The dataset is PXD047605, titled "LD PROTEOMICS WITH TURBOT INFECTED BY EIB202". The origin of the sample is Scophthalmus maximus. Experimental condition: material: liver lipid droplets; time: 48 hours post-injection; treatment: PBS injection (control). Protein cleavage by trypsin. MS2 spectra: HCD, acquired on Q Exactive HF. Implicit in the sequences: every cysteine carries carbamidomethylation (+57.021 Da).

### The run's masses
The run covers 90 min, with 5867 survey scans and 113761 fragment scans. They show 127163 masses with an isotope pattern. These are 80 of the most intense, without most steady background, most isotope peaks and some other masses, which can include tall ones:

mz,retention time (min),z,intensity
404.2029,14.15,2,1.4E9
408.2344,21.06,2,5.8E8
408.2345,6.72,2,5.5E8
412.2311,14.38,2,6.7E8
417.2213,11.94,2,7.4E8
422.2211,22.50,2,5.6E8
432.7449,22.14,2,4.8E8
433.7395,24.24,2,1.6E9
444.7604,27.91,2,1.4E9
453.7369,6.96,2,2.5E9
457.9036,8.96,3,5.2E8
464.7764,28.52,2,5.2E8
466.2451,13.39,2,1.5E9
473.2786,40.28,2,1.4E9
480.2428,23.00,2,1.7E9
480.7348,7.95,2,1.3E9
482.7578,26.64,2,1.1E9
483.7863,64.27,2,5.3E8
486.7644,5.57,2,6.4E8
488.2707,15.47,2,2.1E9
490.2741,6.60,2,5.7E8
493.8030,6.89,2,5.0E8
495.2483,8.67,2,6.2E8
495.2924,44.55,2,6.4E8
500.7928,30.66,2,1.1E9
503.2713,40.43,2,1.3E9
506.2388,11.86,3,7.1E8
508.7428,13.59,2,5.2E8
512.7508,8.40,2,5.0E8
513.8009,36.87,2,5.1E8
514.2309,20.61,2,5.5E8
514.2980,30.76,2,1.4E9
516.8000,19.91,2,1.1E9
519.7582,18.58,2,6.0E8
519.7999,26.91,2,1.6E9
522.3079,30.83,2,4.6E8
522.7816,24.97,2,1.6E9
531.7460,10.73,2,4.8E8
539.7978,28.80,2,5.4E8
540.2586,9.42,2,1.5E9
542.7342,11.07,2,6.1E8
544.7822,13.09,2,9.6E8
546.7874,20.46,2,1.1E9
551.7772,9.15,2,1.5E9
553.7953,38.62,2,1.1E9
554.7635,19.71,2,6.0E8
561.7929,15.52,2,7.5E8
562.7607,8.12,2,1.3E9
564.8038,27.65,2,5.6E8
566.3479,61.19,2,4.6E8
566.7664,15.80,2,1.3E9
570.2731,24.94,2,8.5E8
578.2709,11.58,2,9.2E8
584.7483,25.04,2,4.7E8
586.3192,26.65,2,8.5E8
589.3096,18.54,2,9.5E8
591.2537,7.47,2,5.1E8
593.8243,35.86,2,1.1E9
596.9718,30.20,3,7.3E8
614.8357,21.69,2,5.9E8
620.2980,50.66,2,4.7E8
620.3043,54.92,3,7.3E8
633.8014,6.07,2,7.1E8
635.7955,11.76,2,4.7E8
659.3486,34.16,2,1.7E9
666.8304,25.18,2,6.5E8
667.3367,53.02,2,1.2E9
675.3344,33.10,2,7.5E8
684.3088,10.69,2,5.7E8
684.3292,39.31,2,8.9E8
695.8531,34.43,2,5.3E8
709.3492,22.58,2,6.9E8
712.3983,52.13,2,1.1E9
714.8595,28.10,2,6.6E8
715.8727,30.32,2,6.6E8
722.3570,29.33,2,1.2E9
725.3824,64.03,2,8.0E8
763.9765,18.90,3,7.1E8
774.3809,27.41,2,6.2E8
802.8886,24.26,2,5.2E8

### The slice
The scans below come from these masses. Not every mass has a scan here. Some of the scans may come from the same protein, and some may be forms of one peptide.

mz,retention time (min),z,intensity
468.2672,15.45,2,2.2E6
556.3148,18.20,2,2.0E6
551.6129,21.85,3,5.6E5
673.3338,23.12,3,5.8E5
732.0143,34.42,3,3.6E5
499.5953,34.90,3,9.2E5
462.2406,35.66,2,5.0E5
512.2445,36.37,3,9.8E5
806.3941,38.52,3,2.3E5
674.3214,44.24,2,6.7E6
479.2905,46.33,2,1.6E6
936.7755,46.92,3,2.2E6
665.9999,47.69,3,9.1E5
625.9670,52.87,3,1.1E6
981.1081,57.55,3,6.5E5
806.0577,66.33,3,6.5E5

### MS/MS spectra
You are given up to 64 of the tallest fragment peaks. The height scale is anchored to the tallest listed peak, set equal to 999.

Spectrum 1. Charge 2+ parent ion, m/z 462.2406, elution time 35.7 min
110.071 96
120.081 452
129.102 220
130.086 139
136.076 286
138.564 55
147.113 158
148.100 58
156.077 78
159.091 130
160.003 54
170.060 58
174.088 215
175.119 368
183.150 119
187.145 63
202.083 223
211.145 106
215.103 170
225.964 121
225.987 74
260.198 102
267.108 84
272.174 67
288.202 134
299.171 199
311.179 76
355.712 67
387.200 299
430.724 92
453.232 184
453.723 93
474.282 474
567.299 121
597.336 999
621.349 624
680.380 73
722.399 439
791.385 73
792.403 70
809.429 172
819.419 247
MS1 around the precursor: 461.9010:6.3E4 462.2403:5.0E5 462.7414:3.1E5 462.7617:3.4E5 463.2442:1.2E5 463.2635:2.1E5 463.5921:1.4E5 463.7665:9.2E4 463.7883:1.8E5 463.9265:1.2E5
Ion assignments: 120.081: immonium F, 159.091: immonium W, 174.088: a2, 175.119: y1, 202.083: b2, 288.202: y2, 311.179: y4^2, 453.232: parent-18^2, 453.723: parent-17^2, 474.282: y3, 621.349: y4, 722.399: y5, 792.403: y6-17, 809.429: y6
Peptide: NSTFWLR (confidence 99%)

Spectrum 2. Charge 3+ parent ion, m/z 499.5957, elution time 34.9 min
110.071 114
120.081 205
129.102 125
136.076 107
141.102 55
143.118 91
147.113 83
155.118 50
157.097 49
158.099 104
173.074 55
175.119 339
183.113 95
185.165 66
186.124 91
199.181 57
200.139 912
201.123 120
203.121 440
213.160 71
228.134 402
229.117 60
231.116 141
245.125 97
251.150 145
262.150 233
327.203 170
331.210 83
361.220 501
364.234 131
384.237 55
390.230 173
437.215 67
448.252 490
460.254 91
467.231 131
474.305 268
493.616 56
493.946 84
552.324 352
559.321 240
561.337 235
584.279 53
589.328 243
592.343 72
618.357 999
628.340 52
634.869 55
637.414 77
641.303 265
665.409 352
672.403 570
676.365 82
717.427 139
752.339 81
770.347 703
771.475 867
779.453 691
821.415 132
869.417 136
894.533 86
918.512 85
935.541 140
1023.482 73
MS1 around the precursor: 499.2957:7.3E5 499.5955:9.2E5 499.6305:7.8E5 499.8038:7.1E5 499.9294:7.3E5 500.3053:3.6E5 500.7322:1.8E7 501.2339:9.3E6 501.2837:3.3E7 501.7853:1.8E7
Ion assignments: 110.071: immonium H, 175.119: y1, 245.125: y2-17, 251.150: b2, 262.150: y2, 361.220: y3, 364.234: b3, 474.305: y4, 589.328: y5, 592.343: b5, 676.365: y6, 821.415: b8, 1023.482: b10
Peptide: LHLLDDGGSDLVSR (confidence 99%)
Likely co-fragmented peptide: NIVLVEGVR [z=2] - 228.134: b2, 327.203: b3, 331.210: y3, 460.254: y4, 559.321: y5, 672.403: y6, 771.475: y7

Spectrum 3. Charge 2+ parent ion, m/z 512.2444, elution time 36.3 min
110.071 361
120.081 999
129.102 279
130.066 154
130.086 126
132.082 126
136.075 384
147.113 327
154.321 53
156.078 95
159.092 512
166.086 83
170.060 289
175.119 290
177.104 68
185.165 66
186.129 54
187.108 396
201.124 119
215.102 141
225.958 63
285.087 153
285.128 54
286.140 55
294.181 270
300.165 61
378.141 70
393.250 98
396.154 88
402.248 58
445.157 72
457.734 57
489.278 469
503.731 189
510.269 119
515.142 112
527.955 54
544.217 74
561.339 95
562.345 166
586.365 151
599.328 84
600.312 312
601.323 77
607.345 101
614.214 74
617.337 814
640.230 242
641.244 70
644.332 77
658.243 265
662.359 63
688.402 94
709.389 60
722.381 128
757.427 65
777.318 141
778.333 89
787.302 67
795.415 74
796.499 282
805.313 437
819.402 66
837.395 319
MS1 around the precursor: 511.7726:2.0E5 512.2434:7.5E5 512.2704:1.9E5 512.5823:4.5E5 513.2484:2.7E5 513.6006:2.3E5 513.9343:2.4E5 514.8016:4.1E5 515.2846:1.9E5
Ion assignments: 120.081: immonium F, 129.102: y1-18, 130.086: y1-17, 147.113: y1, 159.092: immonium W, 294.181: y2, 393.250: y3, 445.157: int(DDDV), 503.731: parent-17^2, 607.345: y5, 837.395: y7
Peptide: WDDDVVFK (confidence 98%)

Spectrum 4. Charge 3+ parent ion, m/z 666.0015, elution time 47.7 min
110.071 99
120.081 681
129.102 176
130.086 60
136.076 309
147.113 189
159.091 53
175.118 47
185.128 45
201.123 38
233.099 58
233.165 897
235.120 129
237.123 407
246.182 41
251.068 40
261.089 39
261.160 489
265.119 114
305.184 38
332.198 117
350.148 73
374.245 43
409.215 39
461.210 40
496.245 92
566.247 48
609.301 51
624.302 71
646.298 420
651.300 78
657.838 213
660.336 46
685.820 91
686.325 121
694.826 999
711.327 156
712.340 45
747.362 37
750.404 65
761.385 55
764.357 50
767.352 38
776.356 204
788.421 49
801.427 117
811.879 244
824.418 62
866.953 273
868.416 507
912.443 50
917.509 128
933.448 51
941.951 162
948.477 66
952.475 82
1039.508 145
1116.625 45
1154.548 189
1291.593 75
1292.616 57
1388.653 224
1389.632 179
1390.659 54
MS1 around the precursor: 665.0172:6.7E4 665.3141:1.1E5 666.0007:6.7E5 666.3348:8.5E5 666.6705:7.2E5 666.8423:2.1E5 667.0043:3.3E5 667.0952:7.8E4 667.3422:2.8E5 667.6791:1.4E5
Ion assignments: 110.071: immonium H, 120.081: immonium F, 129.102: y1-18, 130.086: y1-17, 136.076: immonium Y, 147.113: y1, 185.128: int(LA), 201.123: int(LS), 233.165: a2, 235.120: int(PH), 261.160: b2, 332.198: int(FLA), 350.148: int(PHD), 374.245: b3, 409.215: y3, 496.245: y4, 624.302: y5, 646.298: y12^2, 685.820: y13-18^2, 686.325: y13-17^2, 694.826: y13^2, 711.327: y6, 767.352: y14-18^2, 776.356: y14^2, 811.879: y15^2, 824.418: y7, 868.416: y16^2, 933.448: y17-17^2, 941.951: y17^2, 952.475: y9, 1039.508: y10, 1154.548: y11, 1291.593: y12, 1388.653: y13
Peptide: LFLAYPHDSGALSQSFDK (confidence 99%)

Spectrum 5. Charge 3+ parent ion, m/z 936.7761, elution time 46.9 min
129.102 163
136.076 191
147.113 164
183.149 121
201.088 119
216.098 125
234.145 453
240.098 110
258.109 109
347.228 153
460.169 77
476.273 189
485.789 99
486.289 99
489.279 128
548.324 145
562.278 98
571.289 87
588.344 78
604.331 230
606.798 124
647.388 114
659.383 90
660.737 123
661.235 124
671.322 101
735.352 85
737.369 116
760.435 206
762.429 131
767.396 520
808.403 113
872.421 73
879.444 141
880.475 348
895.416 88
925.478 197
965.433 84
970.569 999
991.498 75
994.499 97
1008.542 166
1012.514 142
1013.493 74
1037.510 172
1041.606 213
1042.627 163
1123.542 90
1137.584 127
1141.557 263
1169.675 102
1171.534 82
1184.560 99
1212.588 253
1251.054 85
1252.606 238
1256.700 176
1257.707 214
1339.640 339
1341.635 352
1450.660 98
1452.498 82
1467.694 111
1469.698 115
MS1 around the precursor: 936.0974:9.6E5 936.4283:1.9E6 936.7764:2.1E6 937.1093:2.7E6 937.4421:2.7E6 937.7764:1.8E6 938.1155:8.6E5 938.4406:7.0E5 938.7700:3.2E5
Ion assignments: 129.102: y1-18, 136.076: immonium Y, 147.113: y1, 201.088: int(EA), 216.098: int(QS), 234.145: y2, 240.098: int(EQ-18), 258.109: int(EQ), 347.228: y3, 460.169: int(EQSD), 476.273: y4, 548.324: b5, 562.278: b10-18^2, 571.289: b10^2, 604.331: y5, 606.798: b11^2, 647.388: b6, 671.322: b12^2, 735.352: b13^2, 767.396: y6, 880.475: y7, 925.478: b8, 991.498: y8-17, 994.499: b9-18, 1008.542: y8, 1012.514: b9, 1123.542: b10-18, 1137.584: y9, 1141.557: b10, 1212.588: b11, 1252.606: y10, 1339.640: y11, 1341.635: b12, 1450.660: y12-17, 1467.694: y12, 1469.698: b13
Peptide: VPTHIVDYSEAEQSDEQLYQEISK (confidence 99%)

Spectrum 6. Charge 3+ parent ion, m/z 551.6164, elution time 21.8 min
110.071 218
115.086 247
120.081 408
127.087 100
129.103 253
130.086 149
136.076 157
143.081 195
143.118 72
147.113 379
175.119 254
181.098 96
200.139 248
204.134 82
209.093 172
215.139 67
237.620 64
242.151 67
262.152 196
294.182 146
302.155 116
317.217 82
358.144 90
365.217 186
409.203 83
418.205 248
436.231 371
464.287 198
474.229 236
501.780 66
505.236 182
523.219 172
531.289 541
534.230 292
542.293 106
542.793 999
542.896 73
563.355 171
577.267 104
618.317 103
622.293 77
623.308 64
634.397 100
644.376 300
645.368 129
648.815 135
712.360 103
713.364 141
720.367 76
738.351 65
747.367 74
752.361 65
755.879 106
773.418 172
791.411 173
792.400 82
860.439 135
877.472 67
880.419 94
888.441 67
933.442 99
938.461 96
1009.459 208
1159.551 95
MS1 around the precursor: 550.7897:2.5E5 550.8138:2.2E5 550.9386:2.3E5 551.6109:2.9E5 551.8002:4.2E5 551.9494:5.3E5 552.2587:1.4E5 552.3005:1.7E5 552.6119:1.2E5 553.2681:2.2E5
Ion assignments: 110.071: immonium H, 115.086: a2, 143.081: b2, 175.119: y1, 418.205: y3, 505.236: b9^2, 531.289: y4, 618.317: b11^2, 623.308: b6, 644.376: y5, 648.815: y10^2, 747.367: y12-17^2, 752.361: b7, 755.879: y12^2, 773.418: y6, 880.419: b8, 1009.459: b9, 1159.551: y9
Peptide: AATLHEEQELLNER (confidence 90%)

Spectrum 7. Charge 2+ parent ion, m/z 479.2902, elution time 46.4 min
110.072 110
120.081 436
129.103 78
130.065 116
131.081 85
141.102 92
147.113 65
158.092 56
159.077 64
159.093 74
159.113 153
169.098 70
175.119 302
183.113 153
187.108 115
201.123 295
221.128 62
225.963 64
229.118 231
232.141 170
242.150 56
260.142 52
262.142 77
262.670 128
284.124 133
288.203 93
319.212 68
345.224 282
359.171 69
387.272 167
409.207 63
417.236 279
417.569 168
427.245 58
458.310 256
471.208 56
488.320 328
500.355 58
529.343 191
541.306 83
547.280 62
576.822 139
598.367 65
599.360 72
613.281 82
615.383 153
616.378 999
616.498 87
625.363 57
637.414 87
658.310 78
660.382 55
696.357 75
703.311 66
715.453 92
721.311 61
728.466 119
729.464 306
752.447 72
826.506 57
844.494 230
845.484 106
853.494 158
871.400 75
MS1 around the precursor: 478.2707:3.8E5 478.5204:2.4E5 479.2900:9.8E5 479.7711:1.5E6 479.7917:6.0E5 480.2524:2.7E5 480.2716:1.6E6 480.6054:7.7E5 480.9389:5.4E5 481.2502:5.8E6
Ion assignments: 158.092: y1-17, 175.119: y1, 201.123: a2, 229.118: b2, 288.203: y2, 387.272: y3, 488.320: y4, 598.367: y5-18, 616.378: y5, 729.464: y6, 844.494: y7
Peptide: LDLQTVLR (confidence 99%)

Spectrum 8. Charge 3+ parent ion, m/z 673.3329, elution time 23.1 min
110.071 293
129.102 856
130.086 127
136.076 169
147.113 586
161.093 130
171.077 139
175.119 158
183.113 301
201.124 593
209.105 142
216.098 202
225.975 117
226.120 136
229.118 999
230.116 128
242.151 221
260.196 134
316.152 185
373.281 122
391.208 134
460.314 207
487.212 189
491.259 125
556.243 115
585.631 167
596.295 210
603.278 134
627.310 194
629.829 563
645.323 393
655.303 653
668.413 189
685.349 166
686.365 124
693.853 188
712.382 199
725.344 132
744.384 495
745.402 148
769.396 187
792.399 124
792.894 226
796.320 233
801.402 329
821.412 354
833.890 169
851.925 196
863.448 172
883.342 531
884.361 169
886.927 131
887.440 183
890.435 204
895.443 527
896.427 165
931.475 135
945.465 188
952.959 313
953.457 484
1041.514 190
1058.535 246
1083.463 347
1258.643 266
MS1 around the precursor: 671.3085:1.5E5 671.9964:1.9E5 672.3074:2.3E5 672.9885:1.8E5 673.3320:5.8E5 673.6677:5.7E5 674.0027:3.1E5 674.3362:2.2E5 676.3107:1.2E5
Ion assignments: 110.071: immonium H, 129.102: y1-18, 130.086: y1-17, 147.113: y1, 201.124: a2, 209.105: int(HA), 216.098: int(TN), 229.118: b2, 230.116: int(TQ), 242.151: int(LQ), 260.196: y2, 316.152: b3, 373.281: y3, 460.314: y4, 629.829: y11^2, 668.413: y6, 685.349: y12-17^2, 693.853: y12^2, 712.382: y13-64^2, 744.384: y13^2, 792.399: y14-18^2, 792.894: y14-17^2, 801.402: y14^2, 851.925: y15^2, 863.448: y16-64^2, 886.927: y16-17^2, 895.443: y16^2, 952.959: y17^2, 953.457: y17^2 iso1, 1041.514: y9-17, 1058.535: y9, 1258.643: y11
Peptide: LDSTNTQSLQM[+15.9949]DHASLLK (confidence 99%)

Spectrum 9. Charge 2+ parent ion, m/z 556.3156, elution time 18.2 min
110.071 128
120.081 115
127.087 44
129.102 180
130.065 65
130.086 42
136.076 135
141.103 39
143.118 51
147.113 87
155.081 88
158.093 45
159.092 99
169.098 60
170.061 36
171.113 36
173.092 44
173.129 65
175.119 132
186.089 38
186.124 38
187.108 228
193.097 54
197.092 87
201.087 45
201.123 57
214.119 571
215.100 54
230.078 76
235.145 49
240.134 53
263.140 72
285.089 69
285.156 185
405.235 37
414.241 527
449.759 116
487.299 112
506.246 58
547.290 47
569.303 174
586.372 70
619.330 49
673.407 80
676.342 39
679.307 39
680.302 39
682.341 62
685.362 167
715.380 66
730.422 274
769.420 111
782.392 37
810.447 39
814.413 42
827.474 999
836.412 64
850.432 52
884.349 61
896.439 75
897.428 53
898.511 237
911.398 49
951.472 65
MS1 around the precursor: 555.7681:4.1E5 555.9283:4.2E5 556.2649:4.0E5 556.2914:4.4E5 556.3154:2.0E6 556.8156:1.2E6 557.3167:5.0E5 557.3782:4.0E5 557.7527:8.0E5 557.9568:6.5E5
Ion assignments: 127.087: int(PG-28), 141.103: int(AP-28), 143.118: int(VA-28), 155.081: int(PG), 158.093: y1-17, 169.098: int(AP), 171.113: int(VA), 175.119: y1, 186.089: int(NA), 186.124: a2, 187.108: int(SV), 197.092: b2-17, 214.119: b2, 285.156: b3, 405.235: y8-18^2, 414.241: y8^2, 449.759: y9^2, 487.299: y4, 586.372: y5, 673.407: y6, 730.422: y7, 810.447: y8-17, 827.474: y8, 898.511: y9
Peptide: VNAPGSVAQLR (confidence 99%)

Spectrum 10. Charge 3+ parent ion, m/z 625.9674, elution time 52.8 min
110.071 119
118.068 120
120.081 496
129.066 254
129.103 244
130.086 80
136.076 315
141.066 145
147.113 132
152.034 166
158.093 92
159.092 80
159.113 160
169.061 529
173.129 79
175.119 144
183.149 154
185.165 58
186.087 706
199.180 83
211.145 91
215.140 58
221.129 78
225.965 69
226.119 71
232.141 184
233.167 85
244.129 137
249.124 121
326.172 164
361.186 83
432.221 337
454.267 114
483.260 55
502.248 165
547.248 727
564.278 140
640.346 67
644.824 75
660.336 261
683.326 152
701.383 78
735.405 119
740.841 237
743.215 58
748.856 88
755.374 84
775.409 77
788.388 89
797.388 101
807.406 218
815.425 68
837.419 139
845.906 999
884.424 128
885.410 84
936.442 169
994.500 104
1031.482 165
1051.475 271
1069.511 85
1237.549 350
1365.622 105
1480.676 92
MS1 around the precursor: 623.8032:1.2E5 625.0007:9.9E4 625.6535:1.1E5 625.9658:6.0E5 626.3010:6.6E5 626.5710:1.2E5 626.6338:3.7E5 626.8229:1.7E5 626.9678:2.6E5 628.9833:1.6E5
Ion assignments: 120.081: immonium F, 158.093: a2, 159.092: immonium W, 169.061: b2-17, 175.119: y1, 183.149: int(PL-28), 186.087: b2, 211.145: int(PL), 226.119: int(QP), 232.141: y2, 244.129: int(DK), 326.172: int(PLD), 361.186: y3, 432.221: y4, 454.267: int(PLDK), 547.248: y5, 564.278: y14^3, 640.346: int(PLDKW), 660.336: y6, 683.326: y11^2, 740.841: y12^2, 755.374: int(PLDKWD), 788.388: y13-18^2, 797.388: y13^2, 807.406: y7, 845.906: y14^2, 936.442: y8, 1051.475: y9, 1069.511: b9, 1237.549: y10, 1480.676: y12
Peptide: GQPLDKWDEFLDAEGR (confidence 99%)

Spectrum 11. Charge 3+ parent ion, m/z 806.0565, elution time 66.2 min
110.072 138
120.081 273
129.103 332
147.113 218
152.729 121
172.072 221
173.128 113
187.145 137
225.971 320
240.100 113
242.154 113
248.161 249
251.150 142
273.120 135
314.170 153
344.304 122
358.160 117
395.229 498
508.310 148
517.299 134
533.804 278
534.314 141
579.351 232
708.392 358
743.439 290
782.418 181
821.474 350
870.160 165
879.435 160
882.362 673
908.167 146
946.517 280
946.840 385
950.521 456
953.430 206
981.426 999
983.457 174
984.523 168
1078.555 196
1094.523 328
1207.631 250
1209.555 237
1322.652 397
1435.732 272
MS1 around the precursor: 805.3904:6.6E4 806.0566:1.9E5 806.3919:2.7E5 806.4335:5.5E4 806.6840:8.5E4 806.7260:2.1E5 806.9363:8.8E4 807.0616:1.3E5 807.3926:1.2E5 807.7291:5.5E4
Ion assignments: 110.072: immonium H, 120.081: immonium F, 129.103: y1-18, 147.113: y1, 248.161: y2, 251.150: b2, 314.170: int(LEA), 358.160: int(LDE), 395.229: y3, 508.310: y4, 579.351: y5, 708.392: y6, 821.474: y7, 882.362: b8, 950.521: y8, 953.430: a9, 981.426: b9, 1094.523: b10, 1207.631: y10, 1209.555: b11, 1322.652: y11, 1435.732: y12
Peptide: LHDTNEDGVLDEQELEALFTK (confidence 99%)

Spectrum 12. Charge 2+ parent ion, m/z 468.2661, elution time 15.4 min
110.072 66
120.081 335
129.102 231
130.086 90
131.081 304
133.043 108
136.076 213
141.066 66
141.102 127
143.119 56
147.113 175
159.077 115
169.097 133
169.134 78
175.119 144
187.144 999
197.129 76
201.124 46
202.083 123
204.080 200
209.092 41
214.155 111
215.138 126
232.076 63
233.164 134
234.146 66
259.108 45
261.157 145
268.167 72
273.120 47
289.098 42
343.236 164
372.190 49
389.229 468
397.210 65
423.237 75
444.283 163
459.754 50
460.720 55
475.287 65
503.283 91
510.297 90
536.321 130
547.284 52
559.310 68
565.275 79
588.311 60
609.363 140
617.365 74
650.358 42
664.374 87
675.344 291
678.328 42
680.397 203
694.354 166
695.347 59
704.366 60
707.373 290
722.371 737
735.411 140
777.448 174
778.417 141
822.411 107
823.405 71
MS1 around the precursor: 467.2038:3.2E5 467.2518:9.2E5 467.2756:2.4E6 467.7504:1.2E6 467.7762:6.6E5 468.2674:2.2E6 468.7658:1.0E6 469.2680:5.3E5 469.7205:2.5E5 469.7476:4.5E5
Ion assignments: 129.102: y1-18, 130.086: y1-17, 131.081: a2, 136.076: immonium Y, 141.066: b2-18, 147.113: y1, 159.077: b2, 234.146: y2, 268.167: int(PAV), 389.229: y7^2, 397.210: y3, 459.754: parent-17^2, 510.297: y4, 609.363: y5, 680.397: y6, 777.448: y7
Peptide: SAPAVLYSK (confidence 98%)

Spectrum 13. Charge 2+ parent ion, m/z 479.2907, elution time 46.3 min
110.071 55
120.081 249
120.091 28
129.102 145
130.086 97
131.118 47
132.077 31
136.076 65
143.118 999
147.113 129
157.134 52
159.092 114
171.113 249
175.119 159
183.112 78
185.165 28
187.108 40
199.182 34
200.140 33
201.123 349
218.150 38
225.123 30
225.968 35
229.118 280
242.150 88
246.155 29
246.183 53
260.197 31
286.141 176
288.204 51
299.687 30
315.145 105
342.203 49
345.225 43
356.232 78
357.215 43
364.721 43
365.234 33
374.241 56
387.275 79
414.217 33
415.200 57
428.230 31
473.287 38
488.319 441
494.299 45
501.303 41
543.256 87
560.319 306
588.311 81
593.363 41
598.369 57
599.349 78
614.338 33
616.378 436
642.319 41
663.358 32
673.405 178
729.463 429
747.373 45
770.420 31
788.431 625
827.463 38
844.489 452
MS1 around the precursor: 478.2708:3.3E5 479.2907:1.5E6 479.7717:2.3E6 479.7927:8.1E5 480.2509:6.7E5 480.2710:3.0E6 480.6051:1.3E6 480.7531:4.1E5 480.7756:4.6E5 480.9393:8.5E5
Same precursor as scan 7 and at about the same time. The peaks in common include that scan's b2, y1, y2, y3, y4, y5, y6 and y7.
Ion assignments: 175.119: y1, 201.123: a2, 229.118: b2, 288.204: y2, 299.687: y5-18^2, 342.203: b3, 356.232: y6-18^2, 365.234: y6^2, 387.275: y3, 488.319: y4, 598.369: y5-18, 599.349: y5-17, 616.378: y5, 729.463: y6, 827.463: y7-17, 844.489: y7
Peptide: LDLQTVLR (confidence 99%)

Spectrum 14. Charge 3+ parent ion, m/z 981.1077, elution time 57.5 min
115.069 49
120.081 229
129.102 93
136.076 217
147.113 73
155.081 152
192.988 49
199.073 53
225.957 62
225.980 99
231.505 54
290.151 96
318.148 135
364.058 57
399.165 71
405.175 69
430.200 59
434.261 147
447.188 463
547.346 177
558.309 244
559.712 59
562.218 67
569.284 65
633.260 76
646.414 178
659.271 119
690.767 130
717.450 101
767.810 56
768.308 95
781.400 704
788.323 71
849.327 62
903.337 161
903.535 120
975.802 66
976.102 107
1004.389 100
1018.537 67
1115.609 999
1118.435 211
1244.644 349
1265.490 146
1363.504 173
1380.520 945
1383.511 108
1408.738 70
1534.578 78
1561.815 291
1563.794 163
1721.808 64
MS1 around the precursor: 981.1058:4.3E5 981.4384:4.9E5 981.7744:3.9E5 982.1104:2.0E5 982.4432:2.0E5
Ion assignments: 120.081: immonium F, 129.102: y1-18, 136.076: immonium Y, 147.113: y1, 155.081: int(PG), 318.148: int(PGY), 399.165: int(PDW), 430.200: b4, 434.261: y4, 447.188: int(PGYE), 547.346: y5, 558.309: y10^2, 559.712: b11^2, 633.260: b12^2, 646.414: y6, 659.271: b7, 690.767: b13^2, 717.450: y7, 767.810: b15^2, 768.308: b15^2 iso1, 781.400: y14^2, 849.327: b16^2, 903.337: b9, 903.535: y8, 1004.389: b10, 1018.537: y9, 1115.609: y10, 1118.435: b11, 1244.644: y11, 1265.490: b12, 1363.504: b13-17, 1380.520: b13, 1534.578: b15, 1561.815: y14
Peptide: KDGEGGDEDTNFDPGYEPDWAVISTVK (confidence 99%)

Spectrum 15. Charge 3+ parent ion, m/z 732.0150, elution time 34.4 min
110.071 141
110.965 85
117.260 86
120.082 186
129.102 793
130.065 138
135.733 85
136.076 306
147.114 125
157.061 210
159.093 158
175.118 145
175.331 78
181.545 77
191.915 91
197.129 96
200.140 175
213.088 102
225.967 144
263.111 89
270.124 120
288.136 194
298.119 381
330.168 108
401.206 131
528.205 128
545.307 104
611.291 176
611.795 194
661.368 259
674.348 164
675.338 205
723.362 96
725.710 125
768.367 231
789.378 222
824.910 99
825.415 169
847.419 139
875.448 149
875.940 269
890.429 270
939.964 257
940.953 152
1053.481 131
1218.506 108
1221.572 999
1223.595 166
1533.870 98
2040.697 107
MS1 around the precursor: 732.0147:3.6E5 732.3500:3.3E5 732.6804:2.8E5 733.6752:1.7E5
Ion assignments: 136.076: immonium Y, 159.093: immonium W, 175.118: y1, 200.140: int(AK), 288.136: a2, 298.119: b2-18, 330.168: int(TLD), 401.206: int(TLDA), 528.205: b4-18, 545.307: y4, 611.291: y10^2, 611.795: y10^2 iso1, 674.348: y5, 675.338: y11^2, 768.367: y13^2, 789.378: y6, 824.910: y14^2, 825.415: y14^2 iso1, 875.448: y15^2, 890.429: y7, 939.964: y16^2, 1053.481: y8, 1221.572: y10
Peptide: EWETLDAKPAYTDEELQR (confidence 99%)

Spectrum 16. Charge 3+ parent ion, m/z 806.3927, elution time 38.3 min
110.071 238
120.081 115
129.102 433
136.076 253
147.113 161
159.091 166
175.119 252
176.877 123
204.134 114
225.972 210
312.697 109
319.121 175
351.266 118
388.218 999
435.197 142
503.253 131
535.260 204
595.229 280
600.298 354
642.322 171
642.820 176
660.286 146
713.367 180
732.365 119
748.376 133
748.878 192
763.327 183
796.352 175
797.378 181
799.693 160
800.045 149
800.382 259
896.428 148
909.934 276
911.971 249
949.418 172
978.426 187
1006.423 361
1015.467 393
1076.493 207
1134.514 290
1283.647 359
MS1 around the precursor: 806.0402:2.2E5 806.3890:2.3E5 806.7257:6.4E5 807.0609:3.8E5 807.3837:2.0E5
Ion assignments: no ion series assigned
Peptide: none found

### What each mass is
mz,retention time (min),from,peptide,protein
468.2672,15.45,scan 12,SAPAVLYSK,Nucleobindin-1 (A0A6A4SRU8)
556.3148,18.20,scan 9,VNAPGSVAQLR,Nucleobindin-1 (A0A6A4SRU8)
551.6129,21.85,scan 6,AATLHEEQELLNER,Nucleobindin-1 (A0A6A4SRU8)
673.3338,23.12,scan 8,LDSTNTQSLQM[+15.9949]DHASLLK,Nucleobindin-1 (A0A6A4SRU8)
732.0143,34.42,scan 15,EWETLDAKPAYTDEELQR,Nucleobindin-1 (A0A6A4SRU8)
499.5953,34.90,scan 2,LHLLDDGGSDLVSR,Nucleobindin-1 (A0A6A4SRU8)
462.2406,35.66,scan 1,NSTFWLR,Mitochondrial Rho GTPase (A0A6A4SJA5)
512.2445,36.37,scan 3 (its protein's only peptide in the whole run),WDDDVVFK,Protein CWC15-like A isoform 2 (A0A2U9B8N6) (rests on one peptide)
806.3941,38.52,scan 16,unlabelled,-
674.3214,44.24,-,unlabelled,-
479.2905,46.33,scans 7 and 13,LDLQTVLR,Nucleobindin-1 (A0A6A4SRU8)
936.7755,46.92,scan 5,VPTHIVDYSEAEQSDEQLYQEISK,Mitochondrial Rho GTPase (A0A6A4SJA5)
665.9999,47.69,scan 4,LFLAYPHDSGALSQSFDK,Nucleobindin-1 (A0A6A4SRU8)
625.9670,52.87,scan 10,GQPLDKWDEFLDAEGR,Nucleobindin-1 (A0A6A4SRU8)
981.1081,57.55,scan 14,KDGEGGDEDTNFDPGYEPDWAVISTVK,Nucleobindin-1 (A0A6A4SRU8)
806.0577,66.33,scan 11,LHDTNEDGVLDEQELEALFTK,Nucleobindin-1 (A0A6A4SRU8)

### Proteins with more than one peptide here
- Scans 1 and 5: 2 peptides of Mitochondrial Rho GTPase (F2P81_014899, A0A6A4SJA5). These scans cover residues 362-385 and 901-907 of its 1015 residues.
- Scans 2, 4, 6, 7, 8, 9, 10, 11, 12, 13, 14 and 15: 11 peptides of Nucleobindin-1 (F2P81_015272, A0A6A4SRU8). These scans cover residues 115-150, 230-261, 330-345, 612-619, 978-995, 1078-1088, 1110-1130, 1190-1207 and 1223-1236 of its 1409 residues.